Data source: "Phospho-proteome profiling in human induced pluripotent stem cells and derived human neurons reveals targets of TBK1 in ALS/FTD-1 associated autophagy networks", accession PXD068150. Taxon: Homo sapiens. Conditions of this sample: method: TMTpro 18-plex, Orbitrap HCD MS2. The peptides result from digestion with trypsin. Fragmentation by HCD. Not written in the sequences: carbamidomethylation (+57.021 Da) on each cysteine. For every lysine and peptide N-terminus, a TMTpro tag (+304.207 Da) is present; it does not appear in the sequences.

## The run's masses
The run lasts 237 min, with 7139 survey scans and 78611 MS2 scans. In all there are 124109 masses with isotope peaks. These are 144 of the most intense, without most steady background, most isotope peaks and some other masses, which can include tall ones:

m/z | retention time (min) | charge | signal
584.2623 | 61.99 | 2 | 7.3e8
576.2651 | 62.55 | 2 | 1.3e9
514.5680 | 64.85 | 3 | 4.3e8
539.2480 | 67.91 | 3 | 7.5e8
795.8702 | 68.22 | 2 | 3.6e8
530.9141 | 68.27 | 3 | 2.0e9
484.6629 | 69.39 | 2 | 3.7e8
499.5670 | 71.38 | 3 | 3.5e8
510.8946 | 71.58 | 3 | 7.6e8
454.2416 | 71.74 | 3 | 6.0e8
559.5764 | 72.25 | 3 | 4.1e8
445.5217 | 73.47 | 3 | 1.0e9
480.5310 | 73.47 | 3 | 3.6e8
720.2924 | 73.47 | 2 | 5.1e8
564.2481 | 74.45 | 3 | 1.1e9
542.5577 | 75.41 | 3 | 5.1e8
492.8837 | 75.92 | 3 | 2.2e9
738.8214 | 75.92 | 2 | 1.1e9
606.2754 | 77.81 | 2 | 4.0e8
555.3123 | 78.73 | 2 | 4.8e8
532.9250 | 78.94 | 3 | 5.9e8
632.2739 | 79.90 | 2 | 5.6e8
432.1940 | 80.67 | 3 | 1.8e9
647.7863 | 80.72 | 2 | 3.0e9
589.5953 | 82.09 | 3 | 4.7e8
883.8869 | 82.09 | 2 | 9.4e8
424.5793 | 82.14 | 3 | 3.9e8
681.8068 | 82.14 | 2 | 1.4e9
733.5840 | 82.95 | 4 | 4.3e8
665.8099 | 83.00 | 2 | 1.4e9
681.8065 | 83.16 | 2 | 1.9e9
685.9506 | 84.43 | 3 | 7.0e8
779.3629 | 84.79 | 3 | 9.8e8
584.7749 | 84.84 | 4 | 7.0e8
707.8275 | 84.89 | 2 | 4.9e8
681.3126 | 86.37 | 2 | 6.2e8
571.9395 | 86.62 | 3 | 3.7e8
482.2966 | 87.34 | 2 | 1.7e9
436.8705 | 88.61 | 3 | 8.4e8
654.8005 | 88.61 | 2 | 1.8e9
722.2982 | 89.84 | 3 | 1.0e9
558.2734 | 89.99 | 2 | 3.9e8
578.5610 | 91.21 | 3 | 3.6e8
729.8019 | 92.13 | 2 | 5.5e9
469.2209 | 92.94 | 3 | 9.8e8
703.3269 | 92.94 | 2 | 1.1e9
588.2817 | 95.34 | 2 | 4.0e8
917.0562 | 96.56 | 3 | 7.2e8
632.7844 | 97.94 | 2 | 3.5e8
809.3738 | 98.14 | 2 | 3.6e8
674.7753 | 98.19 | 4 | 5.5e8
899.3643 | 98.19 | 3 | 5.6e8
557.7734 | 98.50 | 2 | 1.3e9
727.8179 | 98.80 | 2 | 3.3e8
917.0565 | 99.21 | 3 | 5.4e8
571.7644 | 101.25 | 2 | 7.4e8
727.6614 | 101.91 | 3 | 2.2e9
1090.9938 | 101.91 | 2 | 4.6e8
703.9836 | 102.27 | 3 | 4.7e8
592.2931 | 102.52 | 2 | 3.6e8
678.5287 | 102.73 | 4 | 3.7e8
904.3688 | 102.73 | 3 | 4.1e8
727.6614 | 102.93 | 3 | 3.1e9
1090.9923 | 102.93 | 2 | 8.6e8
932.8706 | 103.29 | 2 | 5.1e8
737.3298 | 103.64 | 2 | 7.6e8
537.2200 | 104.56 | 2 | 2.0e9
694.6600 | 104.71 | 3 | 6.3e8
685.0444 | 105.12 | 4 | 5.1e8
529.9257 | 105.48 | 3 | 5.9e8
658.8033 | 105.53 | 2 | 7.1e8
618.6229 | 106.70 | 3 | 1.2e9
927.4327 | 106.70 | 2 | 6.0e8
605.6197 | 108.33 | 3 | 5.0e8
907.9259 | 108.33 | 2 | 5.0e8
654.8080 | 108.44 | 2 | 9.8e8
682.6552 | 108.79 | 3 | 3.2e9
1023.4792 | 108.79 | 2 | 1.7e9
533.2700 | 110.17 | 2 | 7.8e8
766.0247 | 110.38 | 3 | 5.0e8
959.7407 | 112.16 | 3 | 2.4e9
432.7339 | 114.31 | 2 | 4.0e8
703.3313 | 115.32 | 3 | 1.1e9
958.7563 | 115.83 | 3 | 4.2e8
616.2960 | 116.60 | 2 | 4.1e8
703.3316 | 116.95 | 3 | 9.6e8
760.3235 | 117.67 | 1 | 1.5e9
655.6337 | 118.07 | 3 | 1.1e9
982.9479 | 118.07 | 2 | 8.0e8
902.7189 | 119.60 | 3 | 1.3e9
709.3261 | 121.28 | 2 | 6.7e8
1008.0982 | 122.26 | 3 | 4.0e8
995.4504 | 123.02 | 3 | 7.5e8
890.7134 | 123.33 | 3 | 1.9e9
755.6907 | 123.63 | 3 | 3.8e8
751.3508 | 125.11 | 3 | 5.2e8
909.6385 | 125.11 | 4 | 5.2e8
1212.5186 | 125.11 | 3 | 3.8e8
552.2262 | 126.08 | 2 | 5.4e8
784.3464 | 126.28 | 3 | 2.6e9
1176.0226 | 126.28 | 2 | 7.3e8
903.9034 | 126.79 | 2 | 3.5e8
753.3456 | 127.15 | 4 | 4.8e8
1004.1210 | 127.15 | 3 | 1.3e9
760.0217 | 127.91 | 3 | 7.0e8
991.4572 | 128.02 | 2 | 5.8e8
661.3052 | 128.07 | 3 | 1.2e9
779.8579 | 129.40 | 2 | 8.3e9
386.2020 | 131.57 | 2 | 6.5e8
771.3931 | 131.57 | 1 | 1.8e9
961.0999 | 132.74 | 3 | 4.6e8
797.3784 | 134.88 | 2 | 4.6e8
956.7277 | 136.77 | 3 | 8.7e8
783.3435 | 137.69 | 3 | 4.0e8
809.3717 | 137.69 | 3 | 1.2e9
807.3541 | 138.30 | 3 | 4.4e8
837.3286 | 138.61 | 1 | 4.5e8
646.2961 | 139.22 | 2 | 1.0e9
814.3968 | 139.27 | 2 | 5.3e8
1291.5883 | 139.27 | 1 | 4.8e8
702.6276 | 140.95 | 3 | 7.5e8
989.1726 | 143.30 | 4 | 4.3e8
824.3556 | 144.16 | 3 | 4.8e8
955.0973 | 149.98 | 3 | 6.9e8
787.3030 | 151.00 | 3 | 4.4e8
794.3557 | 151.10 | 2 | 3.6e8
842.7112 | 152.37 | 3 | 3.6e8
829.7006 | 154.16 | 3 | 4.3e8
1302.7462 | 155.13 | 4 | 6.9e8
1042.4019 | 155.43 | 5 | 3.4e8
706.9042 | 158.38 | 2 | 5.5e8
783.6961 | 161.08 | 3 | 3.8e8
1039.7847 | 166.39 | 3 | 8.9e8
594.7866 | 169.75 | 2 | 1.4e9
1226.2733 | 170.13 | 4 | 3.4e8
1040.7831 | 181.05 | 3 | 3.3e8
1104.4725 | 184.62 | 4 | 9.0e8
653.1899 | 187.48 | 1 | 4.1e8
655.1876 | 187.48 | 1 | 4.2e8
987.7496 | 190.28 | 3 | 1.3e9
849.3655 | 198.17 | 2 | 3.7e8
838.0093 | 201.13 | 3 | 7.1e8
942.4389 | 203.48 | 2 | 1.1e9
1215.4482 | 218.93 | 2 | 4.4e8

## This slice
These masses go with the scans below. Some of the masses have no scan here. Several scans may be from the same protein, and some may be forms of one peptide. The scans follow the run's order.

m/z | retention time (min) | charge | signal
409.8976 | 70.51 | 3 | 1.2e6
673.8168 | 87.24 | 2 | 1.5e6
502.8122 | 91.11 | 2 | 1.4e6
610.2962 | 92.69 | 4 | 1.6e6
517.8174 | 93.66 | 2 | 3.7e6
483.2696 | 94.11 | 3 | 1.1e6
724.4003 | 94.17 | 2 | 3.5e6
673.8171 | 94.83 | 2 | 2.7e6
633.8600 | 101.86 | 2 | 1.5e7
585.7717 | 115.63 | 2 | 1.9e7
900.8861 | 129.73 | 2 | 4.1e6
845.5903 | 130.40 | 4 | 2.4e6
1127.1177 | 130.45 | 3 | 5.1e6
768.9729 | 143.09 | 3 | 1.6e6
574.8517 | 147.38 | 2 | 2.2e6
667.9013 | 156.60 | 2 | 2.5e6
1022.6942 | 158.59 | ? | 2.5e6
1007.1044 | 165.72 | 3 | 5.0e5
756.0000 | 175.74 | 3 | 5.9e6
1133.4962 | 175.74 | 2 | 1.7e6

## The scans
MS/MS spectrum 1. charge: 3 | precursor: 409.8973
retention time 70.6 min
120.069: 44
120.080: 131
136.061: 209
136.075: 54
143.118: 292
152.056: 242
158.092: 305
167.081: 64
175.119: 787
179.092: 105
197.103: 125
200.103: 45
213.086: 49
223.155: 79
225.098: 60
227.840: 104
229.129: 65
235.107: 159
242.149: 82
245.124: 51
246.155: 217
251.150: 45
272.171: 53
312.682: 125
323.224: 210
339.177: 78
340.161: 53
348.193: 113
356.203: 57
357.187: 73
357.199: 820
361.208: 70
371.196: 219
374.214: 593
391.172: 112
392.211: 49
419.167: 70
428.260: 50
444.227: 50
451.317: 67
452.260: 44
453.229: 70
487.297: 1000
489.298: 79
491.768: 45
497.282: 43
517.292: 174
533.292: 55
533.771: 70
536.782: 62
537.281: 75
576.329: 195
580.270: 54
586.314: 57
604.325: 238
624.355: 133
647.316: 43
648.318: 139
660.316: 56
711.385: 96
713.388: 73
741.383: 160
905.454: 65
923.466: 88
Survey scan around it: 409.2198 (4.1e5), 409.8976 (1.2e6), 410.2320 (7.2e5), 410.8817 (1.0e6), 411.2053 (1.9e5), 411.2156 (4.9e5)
Proposed peptide: DPSHIQAR
Match confidence: 75%
Other candidates: another sequence or form, 25%
Marked peaks:
- 175.12: y1
- 246.16: y2
- 374.21: y3
- 487.30: y4
- 624.36: y5
- 312.68: y5^2
- 711.39: y6
- 517.29: b2
- 604.33: b3
- 741.38: b4
- 371.20: b4^2
- 491.77: b6^2
- 158.09: y1-NH3
- 229.13: y2-NH3
- 356.20: y3-H2O
- 357.19: y3-NH3
- 586.31: b3-H2O
- 489.30: a2
- 576.33: a3
- 713.39: a4
- 197.10: int(SH-CO)
- 200.10: int(QA)
- 223.16: int(HI-CO)
- 225.10: int(SH)
- 242.15: int(IQ)
- 251.15: int(HI)

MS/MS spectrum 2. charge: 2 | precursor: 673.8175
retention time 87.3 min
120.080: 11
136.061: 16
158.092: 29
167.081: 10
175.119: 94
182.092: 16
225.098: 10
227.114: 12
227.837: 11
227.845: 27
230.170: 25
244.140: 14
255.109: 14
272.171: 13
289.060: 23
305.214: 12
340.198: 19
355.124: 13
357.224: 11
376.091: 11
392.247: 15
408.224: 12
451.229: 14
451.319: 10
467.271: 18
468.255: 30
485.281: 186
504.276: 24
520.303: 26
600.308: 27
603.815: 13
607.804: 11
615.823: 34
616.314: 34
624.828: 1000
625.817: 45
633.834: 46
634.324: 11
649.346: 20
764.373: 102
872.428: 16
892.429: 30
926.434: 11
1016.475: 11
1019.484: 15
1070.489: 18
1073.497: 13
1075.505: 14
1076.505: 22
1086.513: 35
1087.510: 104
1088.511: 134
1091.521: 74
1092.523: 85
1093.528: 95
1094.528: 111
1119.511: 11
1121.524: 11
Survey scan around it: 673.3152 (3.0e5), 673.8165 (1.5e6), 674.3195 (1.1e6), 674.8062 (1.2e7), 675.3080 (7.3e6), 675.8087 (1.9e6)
Proposed peptide: SQEDQLS[Phospho]R
Match confidence: 99%
Protein: Charged multivesicular body protein 1a (CHMP1A, Q9HD42)
Marked peaks:
- 175.12: y1
- 392.25: b1
- 520.30: b2
- 649.35: b3
- 764.37: b4
- 892.43: b5
- 158.09: y1-NH3
- 244.14: y2-H3PO4
- 357.22: y3-H3PO4
- 485.28: y4-H3PO4
- 600.31: y5-H3PO4
- 624.83: precursor-H3PO4^2
- 305.21: cleaved tag

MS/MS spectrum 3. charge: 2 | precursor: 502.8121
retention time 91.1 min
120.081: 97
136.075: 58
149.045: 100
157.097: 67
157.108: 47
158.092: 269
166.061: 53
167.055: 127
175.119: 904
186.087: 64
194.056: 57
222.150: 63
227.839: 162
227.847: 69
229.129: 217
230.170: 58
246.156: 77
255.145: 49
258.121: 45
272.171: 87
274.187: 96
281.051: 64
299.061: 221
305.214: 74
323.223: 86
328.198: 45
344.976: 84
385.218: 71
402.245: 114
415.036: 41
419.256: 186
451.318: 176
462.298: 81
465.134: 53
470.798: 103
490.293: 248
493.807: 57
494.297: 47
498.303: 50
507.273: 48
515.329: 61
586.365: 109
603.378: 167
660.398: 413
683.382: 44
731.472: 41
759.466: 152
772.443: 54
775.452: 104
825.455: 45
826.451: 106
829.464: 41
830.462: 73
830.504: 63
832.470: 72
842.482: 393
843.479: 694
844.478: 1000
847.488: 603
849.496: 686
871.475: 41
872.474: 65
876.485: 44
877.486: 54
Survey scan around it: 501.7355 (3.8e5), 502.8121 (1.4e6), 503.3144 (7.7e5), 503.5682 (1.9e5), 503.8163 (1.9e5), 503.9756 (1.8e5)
Proposed peptide: NAIGVAR
Match confidence: 99%
Protein: N(4)-(beta-N-acetylglucosaminyl)-L-asparaginase (AGA, P20933)
Marked peaks:
- 175.12: y1
- 246.16: y2
- 402.25: y4
- 515.33: y5
- 586.37: y6
- 419.26: b1
- 490.29: b2
- 603.38: b3
- 660.40: b4
- 759.47: b5
- 830.50: b6
- 157.11: y1-H2O
- 158.09: y1-NH3
- 229.13: y2-NH3
- 328.20: y3-NH3
- 385.22: y4-NH3
- 498.30: y5-NH3
- 462.30: a2
- 731.47: a5
- 493.81: precursor-H2O^2
- 494.30: precursor-NH3^2
- 305.21: cleaved tag

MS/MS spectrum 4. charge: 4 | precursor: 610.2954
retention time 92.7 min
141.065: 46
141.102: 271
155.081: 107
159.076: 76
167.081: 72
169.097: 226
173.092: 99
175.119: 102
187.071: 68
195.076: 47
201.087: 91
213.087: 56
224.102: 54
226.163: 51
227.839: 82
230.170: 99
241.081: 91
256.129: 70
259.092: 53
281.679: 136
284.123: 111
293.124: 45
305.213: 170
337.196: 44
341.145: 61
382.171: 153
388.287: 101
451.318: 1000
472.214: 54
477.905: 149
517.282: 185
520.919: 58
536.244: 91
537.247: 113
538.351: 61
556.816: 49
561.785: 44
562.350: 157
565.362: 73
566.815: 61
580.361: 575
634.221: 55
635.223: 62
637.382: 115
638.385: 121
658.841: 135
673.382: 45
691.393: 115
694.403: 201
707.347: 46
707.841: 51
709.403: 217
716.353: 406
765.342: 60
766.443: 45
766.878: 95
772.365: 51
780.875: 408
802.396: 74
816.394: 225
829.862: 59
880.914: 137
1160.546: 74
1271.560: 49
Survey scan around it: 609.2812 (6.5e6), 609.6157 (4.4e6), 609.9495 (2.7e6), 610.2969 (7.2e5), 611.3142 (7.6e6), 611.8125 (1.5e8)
Proposed peptide: unassigned

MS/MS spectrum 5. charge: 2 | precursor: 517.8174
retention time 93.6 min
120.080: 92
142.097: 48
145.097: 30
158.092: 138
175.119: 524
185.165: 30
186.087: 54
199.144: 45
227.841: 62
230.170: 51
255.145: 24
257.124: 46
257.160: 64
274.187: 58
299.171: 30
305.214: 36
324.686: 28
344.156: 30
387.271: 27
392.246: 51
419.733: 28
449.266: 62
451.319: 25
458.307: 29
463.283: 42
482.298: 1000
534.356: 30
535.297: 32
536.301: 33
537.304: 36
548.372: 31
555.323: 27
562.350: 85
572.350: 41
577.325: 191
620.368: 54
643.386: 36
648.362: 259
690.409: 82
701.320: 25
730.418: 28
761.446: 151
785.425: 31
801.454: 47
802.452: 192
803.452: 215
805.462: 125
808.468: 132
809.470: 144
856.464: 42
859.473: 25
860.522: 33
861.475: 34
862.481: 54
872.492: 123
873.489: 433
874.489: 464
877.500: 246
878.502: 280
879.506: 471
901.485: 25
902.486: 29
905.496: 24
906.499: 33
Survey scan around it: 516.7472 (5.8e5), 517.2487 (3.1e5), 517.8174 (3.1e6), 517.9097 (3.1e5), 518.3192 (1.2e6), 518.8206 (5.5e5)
Proposed peptide: SANALVR
Match confidence: 99%
Protein: Solute carrier family 12 member 9 (SLC12A9, Q9BXP2)
Marked peaks:
- 175.12: y1
- 274.19: y2
- 387.27: y3
- 458.31: y4
- 572.35: y5
- 643.39: y6
- 392.25: b1
- 463.28: b2
- 577.33: b3
- 648.36: b4
- 761.45: b5
- 860.52: b6
- 158.09: y1-NH3
- 257.16: y2-NH3
- 555.32: y5-NH3
- 620.37: a4
- 257.12: int(ANA)
- 299.17: int(NAL)
- 305.21: cleaved tag

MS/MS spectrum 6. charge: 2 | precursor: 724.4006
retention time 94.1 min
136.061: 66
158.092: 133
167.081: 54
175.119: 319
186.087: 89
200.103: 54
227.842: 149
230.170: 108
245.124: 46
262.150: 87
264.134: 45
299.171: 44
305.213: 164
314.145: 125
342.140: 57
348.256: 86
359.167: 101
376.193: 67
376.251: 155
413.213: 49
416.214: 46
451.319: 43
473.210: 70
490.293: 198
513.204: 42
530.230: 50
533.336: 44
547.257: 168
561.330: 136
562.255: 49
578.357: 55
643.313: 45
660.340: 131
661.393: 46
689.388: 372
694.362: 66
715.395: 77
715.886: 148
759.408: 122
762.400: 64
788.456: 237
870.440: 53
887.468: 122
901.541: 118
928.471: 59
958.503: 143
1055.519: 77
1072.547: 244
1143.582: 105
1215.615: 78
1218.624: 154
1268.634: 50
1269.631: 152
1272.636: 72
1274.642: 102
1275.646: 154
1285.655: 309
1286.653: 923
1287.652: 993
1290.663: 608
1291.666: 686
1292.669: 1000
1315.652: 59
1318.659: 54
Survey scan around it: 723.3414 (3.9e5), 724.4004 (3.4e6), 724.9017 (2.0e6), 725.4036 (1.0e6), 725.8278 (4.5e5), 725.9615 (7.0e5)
Proposed peptide: ANAQVLGNNSR
Match confidence: 99%
Protein: U3 small nucleolar RNA-associated protein 25 homolog (UTP25, Q68CQ4)
Marked peaks:
- 175.12: y1
- 262.15: y2
- 376.19: y3
- 547.26: y5
- 660.34: y6
- 759.41: y7
- 887.47: y8
- 958.50: y9
- 1072.55: y10
- 376.25: b1
- 490.29: b2
- 561.33: b3
- 689.39: b4
- 788.46: b5
- 901.54: b6
- 158.09: y1-NH3
- 245.12: y2-NH3
- 359.17: y3-NH3
- 473.21: y4-NH3
- 530.23: y5-NH3
- 643.31: y6-NH3
- 870.44: y8-NH3
- 1055.52: y10-NH3
- 348.26: a1
- 533.34: a3
- 661.39: a4
- 715.40: precursor-H2O^2
- 715.89: precursor-NH3^2
- 299.17: int(AQV)
- 314.15: int(NAQ)
- 413.21: int(NAQV)
- 305.21: cleaved tag

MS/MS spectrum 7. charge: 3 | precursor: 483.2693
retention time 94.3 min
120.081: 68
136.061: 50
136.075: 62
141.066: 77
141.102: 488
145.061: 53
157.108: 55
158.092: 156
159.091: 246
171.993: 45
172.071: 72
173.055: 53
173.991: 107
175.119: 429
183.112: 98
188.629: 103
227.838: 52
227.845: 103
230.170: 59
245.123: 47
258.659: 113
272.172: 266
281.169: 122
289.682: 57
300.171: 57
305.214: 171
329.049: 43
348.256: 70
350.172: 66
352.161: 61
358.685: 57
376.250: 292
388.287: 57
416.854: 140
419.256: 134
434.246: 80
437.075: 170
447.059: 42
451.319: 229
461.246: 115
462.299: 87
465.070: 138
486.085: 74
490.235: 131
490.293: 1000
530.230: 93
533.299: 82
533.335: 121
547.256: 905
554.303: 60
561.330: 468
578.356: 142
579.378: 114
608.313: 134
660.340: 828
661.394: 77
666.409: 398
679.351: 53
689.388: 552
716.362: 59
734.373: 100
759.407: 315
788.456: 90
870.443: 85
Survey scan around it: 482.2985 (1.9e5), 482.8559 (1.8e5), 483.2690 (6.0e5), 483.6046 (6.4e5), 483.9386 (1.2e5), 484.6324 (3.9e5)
Same neutral mass as scan 6, in a different charge state and at about the same time. Recurring here: scan 6's b2, b3, b4, b5, y1, y5, y6 and y7.
Proposed peptide: ANAQVLGNNSR
Match confidence: 99%
Protein: U3 small nucleolar RNA-associated protein 25 homolog (UTP25, Q68CQ4)
Marked peaks:
- 175.12: y1
- 490.24: y4
- 547.26: y5
- 660.34: y6
- 759.41: y7
- 376.25: b1
- 490.29: b2
- 561.33: b3
- 689.39: b4
- 788.46: b5
- 157.11: y1-H2O
- 158.09: y1-NH3
- 245.12: y2-NH3
- 530.23: y5-NH3
- 870.44: y8-NH3
- 348.26: a1
- 462.30: a2
- 533.34: a3
- 661.39: a4
- 172.07: int(GN)
- 305.21: cleaved tag

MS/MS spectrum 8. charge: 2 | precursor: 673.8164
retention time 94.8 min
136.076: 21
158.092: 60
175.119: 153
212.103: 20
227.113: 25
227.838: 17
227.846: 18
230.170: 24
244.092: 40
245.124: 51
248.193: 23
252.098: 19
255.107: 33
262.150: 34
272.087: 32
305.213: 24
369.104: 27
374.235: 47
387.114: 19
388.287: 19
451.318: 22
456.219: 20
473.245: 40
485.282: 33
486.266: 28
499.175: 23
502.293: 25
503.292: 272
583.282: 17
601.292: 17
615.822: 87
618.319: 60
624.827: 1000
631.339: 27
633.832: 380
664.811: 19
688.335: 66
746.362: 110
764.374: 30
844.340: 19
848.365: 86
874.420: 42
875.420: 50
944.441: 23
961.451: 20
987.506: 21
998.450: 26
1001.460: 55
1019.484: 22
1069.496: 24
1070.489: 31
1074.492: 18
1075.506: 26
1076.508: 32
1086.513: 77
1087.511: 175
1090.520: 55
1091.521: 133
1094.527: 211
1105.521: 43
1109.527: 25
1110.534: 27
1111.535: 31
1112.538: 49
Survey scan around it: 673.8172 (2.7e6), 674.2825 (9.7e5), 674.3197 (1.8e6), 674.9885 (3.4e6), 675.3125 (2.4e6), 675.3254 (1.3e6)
Proposed peptide: S[Phospho]QEDQLSR
Match confidence: 99%
Protein: Charged multivesicular body protein 1a (CHMP1A, Q9HD42)
Marked peaks:
- 175.12: y1
- 262.15: y2
- 503.29: y4
- 618.32: y5
- 875.42: y7
- 844.34: b4
- 158.09: y1-NH3
- 245.12: y2-NH3
- 485.28: y4-H2O
- 486.27: y4-NH3
- 601.29: y5-NH3
- 502.29: b2-H3PO4
- 631.34: b3-H3PO4
- 746.36: b4-H3PO4
- 874.42: b5-H3PO4
- 987.51: b6-H3PO4
- 624.83: precursor-H3PO4^2
- 664.81: precursor-H2O^2
- 244.09: int(DQ)
- 305.21: cleaved tag

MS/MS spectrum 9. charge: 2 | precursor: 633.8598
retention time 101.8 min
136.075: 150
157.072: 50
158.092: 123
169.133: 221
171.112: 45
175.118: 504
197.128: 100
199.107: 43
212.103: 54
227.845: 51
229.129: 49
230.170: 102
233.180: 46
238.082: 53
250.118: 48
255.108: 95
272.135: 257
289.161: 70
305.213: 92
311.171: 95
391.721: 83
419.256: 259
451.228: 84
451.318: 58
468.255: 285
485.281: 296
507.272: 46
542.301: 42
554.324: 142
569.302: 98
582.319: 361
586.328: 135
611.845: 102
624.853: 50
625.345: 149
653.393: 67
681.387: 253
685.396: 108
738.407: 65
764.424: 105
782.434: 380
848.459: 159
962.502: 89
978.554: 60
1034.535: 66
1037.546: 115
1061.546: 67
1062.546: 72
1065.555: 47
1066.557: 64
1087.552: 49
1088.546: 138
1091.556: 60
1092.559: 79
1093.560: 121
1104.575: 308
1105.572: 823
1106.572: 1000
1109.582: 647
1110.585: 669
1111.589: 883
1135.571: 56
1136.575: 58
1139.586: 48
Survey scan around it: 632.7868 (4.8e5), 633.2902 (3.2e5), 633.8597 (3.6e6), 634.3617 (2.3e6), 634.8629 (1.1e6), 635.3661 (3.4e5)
Proposed peptide: NYVTPVNR
Match confidence: 99%
Protein: Growth factor receptor-bound protein 2 (GRB2, P62993)
Marked peaks:
- 175.12: y1
- 289.16: y2
- 485.28: y4
- 586.33: y5
- 685.40: y6
- 848.46: y7
- 419.26: b1
- 582.32: b2
- 681.39: b3
- 782.43: b4
- 978.55: b6
- 158.09: y1-NH3
- 272.14: y2-NH3
- 468.26: y4-NH3
- 569.30: y5-NH3
- 764.42: b4-H2O
- 554.32: a2
- 653.39: a3
- 624.85: precursor-H2O^2
- 625.35: precursor-NH3^2
- 311.17: int(PVN)
- 136.08: imm. Y
- 305.21: cleaved tag

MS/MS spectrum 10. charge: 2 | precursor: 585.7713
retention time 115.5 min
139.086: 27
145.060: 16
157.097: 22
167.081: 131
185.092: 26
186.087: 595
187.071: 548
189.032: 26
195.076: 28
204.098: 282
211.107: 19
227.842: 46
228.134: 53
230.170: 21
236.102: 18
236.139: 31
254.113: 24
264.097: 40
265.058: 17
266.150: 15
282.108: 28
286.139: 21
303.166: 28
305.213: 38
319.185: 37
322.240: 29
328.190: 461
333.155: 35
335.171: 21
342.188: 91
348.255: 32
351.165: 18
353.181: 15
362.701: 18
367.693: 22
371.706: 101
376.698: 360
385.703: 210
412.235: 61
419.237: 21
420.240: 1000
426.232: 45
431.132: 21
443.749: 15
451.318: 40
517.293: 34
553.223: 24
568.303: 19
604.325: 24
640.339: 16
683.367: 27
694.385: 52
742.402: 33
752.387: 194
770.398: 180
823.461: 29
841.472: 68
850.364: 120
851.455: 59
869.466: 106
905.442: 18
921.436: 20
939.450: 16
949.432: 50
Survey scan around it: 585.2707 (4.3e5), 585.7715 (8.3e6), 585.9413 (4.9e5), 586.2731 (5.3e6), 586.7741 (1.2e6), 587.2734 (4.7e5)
Proposed peptide: DPS[Phospho]PSVQG
Match confidence: 95%
Protein: Clustered mitochondria protein homolog (CLUH, O75153)
Marked peaks:
- 204.10: y2
- 303.17: y3
- 420.24: b1
- 517.29: b2
- 186.09: y2-H2O
- 187.07: y2-NH3
- 286.14: y3-NH3
- 683.37: b4-H3PO4
- 770.40: b5-H3PO4
- 850.36: b5-H2O
- 869.47: b6-H3PO4
- 949.43: b6-H2O
- 157.10: int(PS-CO)
- 167.08: int(PS-H2O)
- 185.09: int(PS)
- 228.13: int(VQ)
- 265.06: int(PS[Phospho])
- 305.21: cleaved tag

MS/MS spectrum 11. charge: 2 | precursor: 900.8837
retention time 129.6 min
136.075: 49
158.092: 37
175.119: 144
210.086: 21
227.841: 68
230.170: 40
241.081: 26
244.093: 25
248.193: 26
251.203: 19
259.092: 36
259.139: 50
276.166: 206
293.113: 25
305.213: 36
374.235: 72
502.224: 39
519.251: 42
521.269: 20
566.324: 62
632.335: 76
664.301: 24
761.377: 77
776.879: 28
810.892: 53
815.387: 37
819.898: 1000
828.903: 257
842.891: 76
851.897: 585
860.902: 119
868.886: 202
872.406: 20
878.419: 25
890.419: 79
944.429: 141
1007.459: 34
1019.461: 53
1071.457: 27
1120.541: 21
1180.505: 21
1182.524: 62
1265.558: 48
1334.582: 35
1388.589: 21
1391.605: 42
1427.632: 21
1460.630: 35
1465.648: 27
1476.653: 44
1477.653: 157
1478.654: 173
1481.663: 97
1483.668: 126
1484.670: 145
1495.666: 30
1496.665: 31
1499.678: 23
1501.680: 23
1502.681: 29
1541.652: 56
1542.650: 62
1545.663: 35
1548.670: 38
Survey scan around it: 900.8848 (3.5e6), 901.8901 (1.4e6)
Proposed peptide: S[Phospho]M[Oxidation]YEEEINETR
Match confidence: 99%
Protein: Lamin-B1 (LMNB1, P20700)
Marked peaks:
- 175.12: y1
- 276.17: y2
- 519.25: y4
- 632.34: y5
- 761.38: y6
- 890.42: y7
- 1019.46: y8
- 1182.52: y9
- 158.09: y1-NH3
- 259.14: y2-NH3
- 502.22: y4-NH3
- 872.41: y7-H2O
- 1265.56: y10-CH4SO
- 521.27: b2-H3PO4
- 1071.46: b6-H3PO4
- 1427.63: b9-H3PO4
- 851.90: precursor-H3PO4^2
- 868.89: precursor-CH4SO^2
- 136.08: imm. Y
- 305.21: cleaved tag

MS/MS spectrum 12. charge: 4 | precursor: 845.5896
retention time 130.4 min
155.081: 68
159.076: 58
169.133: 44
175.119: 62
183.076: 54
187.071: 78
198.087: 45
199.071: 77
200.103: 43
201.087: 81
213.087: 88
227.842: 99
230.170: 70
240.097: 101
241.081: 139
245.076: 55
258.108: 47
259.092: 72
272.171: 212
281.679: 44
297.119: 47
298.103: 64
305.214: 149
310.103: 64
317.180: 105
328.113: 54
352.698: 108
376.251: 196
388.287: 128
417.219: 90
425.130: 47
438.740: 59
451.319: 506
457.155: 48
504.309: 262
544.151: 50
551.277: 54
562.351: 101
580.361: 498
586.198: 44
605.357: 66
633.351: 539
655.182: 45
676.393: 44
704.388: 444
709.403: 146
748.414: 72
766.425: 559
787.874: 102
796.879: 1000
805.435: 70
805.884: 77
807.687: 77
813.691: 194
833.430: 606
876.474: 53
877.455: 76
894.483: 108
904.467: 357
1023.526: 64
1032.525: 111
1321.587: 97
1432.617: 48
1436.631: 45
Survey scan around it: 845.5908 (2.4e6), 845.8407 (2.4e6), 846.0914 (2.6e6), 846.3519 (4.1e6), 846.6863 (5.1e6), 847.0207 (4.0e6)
Proposed peptide: AQEAEAQS[Phospho]EDDDEDT[Phospho]EEEQGEEK
Match confidence: 99%
Protein: Nucleolar MIF4G domain-containing protein 1 (NOM1, Q5C9Z4)
Marked peaks:
- 451.32: y1
- 580.36: y2
- 709.40: y3
- 766.43: y4
- 894.48: y5
- 1023.53: y6
- 376.25: b1
- 504.31: b2
- 633.35: b3
- 704.39: b4
- 833.43: b5
- 904.47: b6
- 1032.53: b7
- 562.35: y2-H2O
- 281.68: y2-H2O^2
- 748.41: y4-H2O
- 876.47: y5-H2O
- 877.46: y5-NH3
- 438.74: y5-H2O^2
- 605.36: a3
- 676.39: a4
- 805.44: a5
- 159.08: int(GE-CO)
- 183.08: int(EA-H2O)
- 187.07: int(GE)
- 200.10: int(AQ)
- 201.09: int(EA)
- 240.10: int(QE-H2O)
- 241.08: int(EE-H2O)
- 245.08: int(ED)
- 258.11: int(QE)
- 259.09: int(EE)
- 305.21: cleaved tag

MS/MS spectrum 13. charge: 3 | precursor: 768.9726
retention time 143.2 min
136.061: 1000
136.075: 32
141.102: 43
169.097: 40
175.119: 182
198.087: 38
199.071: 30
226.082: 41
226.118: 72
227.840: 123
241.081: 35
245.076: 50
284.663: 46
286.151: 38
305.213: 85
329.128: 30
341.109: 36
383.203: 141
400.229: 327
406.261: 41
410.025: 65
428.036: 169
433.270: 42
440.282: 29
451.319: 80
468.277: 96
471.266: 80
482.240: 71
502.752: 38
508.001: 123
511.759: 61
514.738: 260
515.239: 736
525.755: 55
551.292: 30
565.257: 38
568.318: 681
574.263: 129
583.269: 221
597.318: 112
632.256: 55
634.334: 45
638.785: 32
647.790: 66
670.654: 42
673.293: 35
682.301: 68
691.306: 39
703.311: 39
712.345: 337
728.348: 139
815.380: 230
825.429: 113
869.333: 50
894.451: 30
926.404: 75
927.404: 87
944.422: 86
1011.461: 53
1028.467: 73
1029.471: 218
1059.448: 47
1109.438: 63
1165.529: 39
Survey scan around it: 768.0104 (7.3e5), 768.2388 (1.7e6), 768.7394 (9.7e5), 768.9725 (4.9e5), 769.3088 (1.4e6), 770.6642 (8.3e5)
Proposed peptide: YEDLS[Phospho]S[Phospho]SDESCPAPQR
Match confidence: 45%
Other candidates: YEDLS[Phospho]SS[Phospho]DESCPAPQR, 35%; YEDLSS[Phospho]S[Phospho]DESCPAPQR, 20%
Protein: Ankyrin repeat and SAM domain-containing protein 3 (ANKS3, Q6ZW76)
Marked peaks (best match):
- 175.12: y1
- 400.23: y3
- 471.27: y4
- 568.32: y5
- 284.66: y5^2
- 728.35: y6
- 815.38: y7
- 944.42: y8
- 1059.45: y9
- 468.28: b1
- 597.32: b2
- 712.35: b3
- 825.43: b4
- 286.15: y2-NH3
- 383.20: y3-NH3
- 551.29: y5-NH3
- 926.40: y8-H2O
- 927.40: y8-NH3
- 894.45: b5-H3PO4
- 440.28: a1
- 329.13: int(CPA)
- 136.08: imm. Y
- 305.21: cleaved tag

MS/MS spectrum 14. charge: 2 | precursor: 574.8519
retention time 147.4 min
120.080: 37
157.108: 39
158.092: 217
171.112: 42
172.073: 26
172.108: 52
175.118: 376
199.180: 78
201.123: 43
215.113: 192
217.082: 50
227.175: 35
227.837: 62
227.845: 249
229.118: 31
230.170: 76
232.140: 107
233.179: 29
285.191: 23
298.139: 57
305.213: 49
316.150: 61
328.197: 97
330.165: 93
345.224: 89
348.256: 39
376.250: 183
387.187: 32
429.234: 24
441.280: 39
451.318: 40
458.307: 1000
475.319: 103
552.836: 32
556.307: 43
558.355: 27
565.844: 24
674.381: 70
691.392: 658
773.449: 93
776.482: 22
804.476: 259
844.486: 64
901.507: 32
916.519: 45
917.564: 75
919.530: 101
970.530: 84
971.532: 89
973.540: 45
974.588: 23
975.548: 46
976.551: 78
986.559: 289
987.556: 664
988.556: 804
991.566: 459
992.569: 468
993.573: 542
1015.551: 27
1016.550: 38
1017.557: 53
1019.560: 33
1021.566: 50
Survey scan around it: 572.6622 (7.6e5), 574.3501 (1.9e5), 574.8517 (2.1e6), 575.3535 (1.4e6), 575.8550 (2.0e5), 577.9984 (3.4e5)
Proposed peptide: AVTDLLGR
Match confidence: 99%
Protein: Actin nucleation-promoting factor WASL (WASL, O00401)
Marked peaks:
- 175.12: y1
- 232.14: y2
- 345.22: y3
- 458.31: y4
- 674.38: y6
- 773.45: y7
- 376.25: b1
- 475.32: b2
- 691.39: b4
- 804.48: b5
- 917.56: b6
- 974.59: b7
- 157.11: y1-H2O
- 158.09: y1-NH3
- 215.11: y2-NH3
- 328.20: y3-NH3
- 441.28: y4-NH3
- 556.31: y5-NH3
- 558.36: b3-H2O
- 348.26: a1
- 776.48: a5
- 565.84: precursor-H2O^2
- 171.11: int(LG)
- 199.18: int(LL-CO)
- 201.12: int(VT)
- 217.08: int(TD)
- 227.18: int(LL)
- 229.12: int(DL)
- 298.14: int(VTD-H2O)
- 316.15: int(VTD)
- 330.17: int(TDL)
- 429.23: int(VTDL)
- 305.21: cleaved tag

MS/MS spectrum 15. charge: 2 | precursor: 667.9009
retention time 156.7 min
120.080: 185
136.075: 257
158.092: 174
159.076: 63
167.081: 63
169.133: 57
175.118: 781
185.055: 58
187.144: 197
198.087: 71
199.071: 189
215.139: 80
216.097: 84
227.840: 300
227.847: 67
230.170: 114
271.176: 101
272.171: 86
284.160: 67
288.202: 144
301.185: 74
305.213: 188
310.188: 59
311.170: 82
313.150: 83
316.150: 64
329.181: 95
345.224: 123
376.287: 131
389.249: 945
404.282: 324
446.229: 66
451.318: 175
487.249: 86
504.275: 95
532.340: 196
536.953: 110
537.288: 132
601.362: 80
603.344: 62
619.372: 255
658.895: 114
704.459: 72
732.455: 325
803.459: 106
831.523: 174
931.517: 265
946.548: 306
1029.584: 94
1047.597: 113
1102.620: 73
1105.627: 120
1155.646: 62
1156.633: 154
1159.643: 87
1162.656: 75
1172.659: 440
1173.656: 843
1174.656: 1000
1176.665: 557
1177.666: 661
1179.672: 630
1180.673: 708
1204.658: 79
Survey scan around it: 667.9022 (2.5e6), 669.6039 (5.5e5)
Proposed peptide: VQSLVDTIR
Match confidence: 99%
Protein: Sulfiredoxin-1 (SRXN1, Q9BYN0)
Marked peaks:
- 175.12: y1
- 288.20: y2
- 389.25: y3
- 504.28: y4
- 603.34: y5
- 803.46: y7
- 931.52: y8
- 404.28: b1
- 532.34: b2
- 619.37: b3
- 732.46: b4
- 831.52: b5
- 946.55: b6
- 1047.60: b7
- 158.09: y1-NH3
- 271.18: y2-NH3
- 487.25: y4-NH3
- 601.36: b3-H2O
- 1029.58: b7-H2O
- 376.29: a1
- 704.46: a4
- 658.90: precursor-H2O^2
- 311.17: int(QSL-H2O)
- 316.15: int(VDT)
- 329.18: int(QSL)
- 305.21: cleaved tag

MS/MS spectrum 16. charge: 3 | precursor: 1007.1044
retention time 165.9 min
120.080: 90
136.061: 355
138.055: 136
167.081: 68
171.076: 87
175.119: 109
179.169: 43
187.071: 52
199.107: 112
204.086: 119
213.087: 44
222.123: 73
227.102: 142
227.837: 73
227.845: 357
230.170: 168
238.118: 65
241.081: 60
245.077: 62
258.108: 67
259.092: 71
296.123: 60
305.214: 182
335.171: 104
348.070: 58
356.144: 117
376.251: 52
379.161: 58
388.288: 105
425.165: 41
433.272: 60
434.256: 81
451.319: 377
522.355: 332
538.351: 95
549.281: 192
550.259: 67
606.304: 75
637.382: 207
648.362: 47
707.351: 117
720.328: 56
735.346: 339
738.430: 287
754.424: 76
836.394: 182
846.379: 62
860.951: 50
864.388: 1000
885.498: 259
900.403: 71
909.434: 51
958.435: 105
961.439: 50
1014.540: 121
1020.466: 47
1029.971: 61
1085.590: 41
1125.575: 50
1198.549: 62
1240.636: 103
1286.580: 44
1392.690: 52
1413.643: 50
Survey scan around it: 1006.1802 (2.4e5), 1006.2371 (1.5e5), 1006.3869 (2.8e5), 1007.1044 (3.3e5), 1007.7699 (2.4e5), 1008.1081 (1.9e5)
Proposed peptide: EDGEEPPGT[Phospho]SQTS[Phospho]PEEFTDAK
Match confidence: 35%
Other candidates: EDGEEPPGTS[Phospho]QTS[Phospho]PEEFTDAK, 35%; EDGEEPPGTSQT[Phospho]S[Phospho]PEEFTDAK, 15%; another sequence or form, 15%
Protein: U3 small nucleolar RNA-associated protein 25 homolog (UTP25, Q68CQ4)
Marked peaks (best match):
- 451.32: y1
- 522.36: y2
- 637.38: y3
- 738.43: y4
- 885.50: y5
- 1014.54: y6
- 1240.64: y8
- 434.26: b1
- 549.28: b2
- 606.30: b3
- 735.35: b4
- 864.39: b5
- 961.44: b6
- 1125.58: y7-H2O
- 846.38: b5-H2O
- 1198.55: b9-H3PO4
- 1413.64: b11-H3PO4
- 707.35: a4
- 836.39: a5
- 187.07: int(GE)
- 199.11: int(EP-CO)
- 227.10: int(EP)
- 241.08: int(EE-H2O)
- 259.09: int(EE)
- 356.14: int(EEP)
- 120.08: imm. F
- 305.21: cleaved tag

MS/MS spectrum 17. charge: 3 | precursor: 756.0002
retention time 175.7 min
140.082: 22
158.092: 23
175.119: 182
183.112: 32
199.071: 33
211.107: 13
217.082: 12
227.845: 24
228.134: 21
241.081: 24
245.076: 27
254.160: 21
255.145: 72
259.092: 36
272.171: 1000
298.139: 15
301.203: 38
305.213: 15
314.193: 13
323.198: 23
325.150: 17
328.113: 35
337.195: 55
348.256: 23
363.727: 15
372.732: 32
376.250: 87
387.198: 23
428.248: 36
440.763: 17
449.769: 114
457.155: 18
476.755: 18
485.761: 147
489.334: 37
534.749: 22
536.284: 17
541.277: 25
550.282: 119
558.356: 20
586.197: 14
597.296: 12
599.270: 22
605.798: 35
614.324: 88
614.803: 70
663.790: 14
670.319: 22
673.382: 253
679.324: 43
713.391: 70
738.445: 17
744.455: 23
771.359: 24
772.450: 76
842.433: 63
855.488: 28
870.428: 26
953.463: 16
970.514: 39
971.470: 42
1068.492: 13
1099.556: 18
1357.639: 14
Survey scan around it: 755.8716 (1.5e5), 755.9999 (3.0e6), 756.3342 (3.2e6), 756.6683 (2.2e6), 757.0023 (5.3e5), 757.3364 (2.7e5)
Proposed peptide: ALS[Phospho]DVT[Phospho]DEEEVQVDPR
Match confidence: 99%
Protein: Mitogen-activated protein kinase 6 (MAPK6, Q16659)
Marked peaks:
- 175.12: y1
- 272.17: y2
- 387.20: y3
- 614.32: y5
- 713.39: y6
- 842.43: y7
- 971.47: y8
- 376.25: b1
- 489.33: b2
- 771.36: b4
- 870.43: b5
- 158.09: y1-NH3
- 254.16: y2-H2O
- 255.15: y2-NH3
- 597.30: y5-NH3
- 599.27: y10-H2O^2
- 558.36: b3-H3PO4
- 673.38: b4-H3PO4
- 772.45: b5-H3PO4
- 953.46: b6-H3PO4
- 1068.49: b7-H3PO4
- 348.26: a1
- 217.08: int(DE-CO)
- 228.13: int(VQ)
- 241.08: int(EE-H2O)
- 245.08: int(DE)
- 259.09: int(EE)
- 305.21: cleaved tag

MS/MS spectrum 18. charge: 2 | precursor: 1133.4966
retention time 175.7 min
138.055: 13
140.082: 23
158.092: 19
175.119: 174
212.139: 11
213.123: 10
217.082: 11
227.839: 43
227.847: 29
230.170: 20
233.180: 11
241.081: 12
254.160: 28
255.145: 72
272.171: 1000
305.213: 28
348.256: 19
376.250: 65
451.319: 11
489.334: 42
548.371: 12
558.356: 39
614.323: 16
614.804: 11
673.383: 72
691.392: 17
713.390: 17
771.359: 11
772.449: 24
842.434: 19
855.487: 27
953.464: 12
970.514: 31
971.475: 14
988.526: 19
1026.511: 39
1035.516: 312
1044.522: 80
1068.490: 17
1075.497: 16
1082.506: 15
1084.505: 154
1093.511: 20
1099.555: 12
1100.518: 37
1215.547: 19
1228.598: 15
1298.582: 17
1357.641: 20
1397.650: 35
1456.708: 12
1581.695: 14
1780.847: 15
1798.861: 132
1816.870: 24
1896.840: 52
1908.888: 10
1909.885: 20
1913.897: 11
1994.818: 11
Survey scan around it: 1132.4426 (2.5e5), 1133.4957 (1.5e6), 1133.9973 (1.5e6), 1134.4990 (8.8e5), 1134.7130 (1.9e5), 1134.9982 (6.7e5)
The same neutral mass as scan 17, in a different charge state and at about the same time. The peaks in common include scan 17's b2, b4, y1, y2, y5, y6, y7 and y8.
Proposed peptide: ALS[Phospho]DVT[Phospho]DEEEVQVDPR
Match confidence: 99%
Protein: Mitogen-activated protein kinase 6 (MAPK6, Q16659)
Marked peaks:
- 175.12: y1
- 272.17: y2
- 614.32: y5
- 713.39: y6
- 842.43: y7
- 971.48: y8
- 1100.52: y9
- 1215.55: y10
- 376.25: b1
- 489.33: b2
- 771.36: b4
- 1994.82: b14
- 158.09: y1-NH3
- 254.16: y2-H2O
- 255.15: y2-NH3
- 1082.51: y9-H2O
- 1298.58: y11-H3PO4
- 1397.65: y12-H3PO4
- 558.36: b3-H3PO4
- 673.38: b4-H3PO4
- 772.45: b5-H3PO4
- 953.46: b6-H3PO4
- 1068.49: b7-H3PO4
- 1896.84: b14-H3PO4
- 348.26: a1
- 1084.51: precursor-H3PO4^2
- 305.21: cleaved tag

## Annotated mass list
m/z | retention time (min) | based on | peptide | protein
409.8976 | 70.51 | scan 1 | DPSHIQAR (uncertain) | -
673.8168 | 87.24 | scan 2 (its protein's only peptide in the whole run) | SQEDQLS[Phospho]R | CHMP1A (rests on one peptide)
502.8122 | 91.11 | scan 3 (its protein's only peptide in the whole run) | NAIGVAR | AGA (rests on one peptide)
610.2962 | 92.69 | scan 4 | no label | -
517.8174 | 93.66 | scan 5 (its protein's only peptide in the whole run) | SANALVR | SLC12A9 (rests on one peptide)
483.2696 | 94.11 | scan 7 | ANAQVLGNNSR | UTP25
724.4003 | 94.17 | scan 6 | ANAQVLGNNSR | UTP25
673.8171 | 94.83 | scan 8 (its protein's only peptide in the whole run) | S[Phospho]QEDQLSR | CHMP1A (rests on one peptide)
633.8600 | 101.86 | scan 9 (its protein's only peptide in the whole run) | NYVTPVNR | GRB2 (rests on one peptide)
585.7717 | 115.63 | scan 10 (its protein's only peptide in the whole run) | DPS[Phospho]PSVQG | CLUH (rests on one peptide)
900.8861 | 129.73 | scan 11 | S[Phospho]M[Oxidation]YEEEINETR | LMNB1
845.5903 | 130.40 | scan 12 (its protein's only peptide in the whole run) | AQEAEAQS[Phospho]EDDDEDT[Phospho]EEEQGEEK | NOM1 (rests on one peptide)
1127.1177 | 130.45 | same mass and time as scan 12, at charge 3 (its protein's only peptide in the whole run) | AQEAEAQS[Phospho]EDDDEDT[Phospho]EEEQGEEK | NOM1 (rests on one peptide)
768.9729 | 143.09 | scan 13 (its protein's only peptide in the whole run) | YEDLS[Phospho]S[Phospho]SDESCPAPQR (site uncertain) | ANKS3 (rests on one peptide)
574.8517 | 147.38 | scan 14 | AVTDLLGR | WASL
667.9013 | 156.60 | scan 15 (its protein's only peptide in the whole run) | VQSLVDTIR | SRXN1 (rests on one peptide)
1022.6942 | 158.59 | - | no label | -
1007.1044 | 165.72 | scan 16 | EDGEEPPGT[Phospho]SQTS[Phospho]PEEFTDAK (site uncertain) | UTP25
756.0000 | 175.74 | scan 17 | ALS[Phospho]DVT[Phospho]DEEEVQVDPR | MAPK6
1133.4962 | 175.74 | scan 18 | ALS[Phospho]DVT[Phospho]DEEEVQVDPR | MAPK6

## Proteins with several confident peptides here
- Scans 6, 7 and 16: 2 peptides of U3 small nucleolar RNA-associated protein 25 homolog (UTP25, Q68CQ4). These scans cover residues 141-161 and 321-331 of its 756 residues.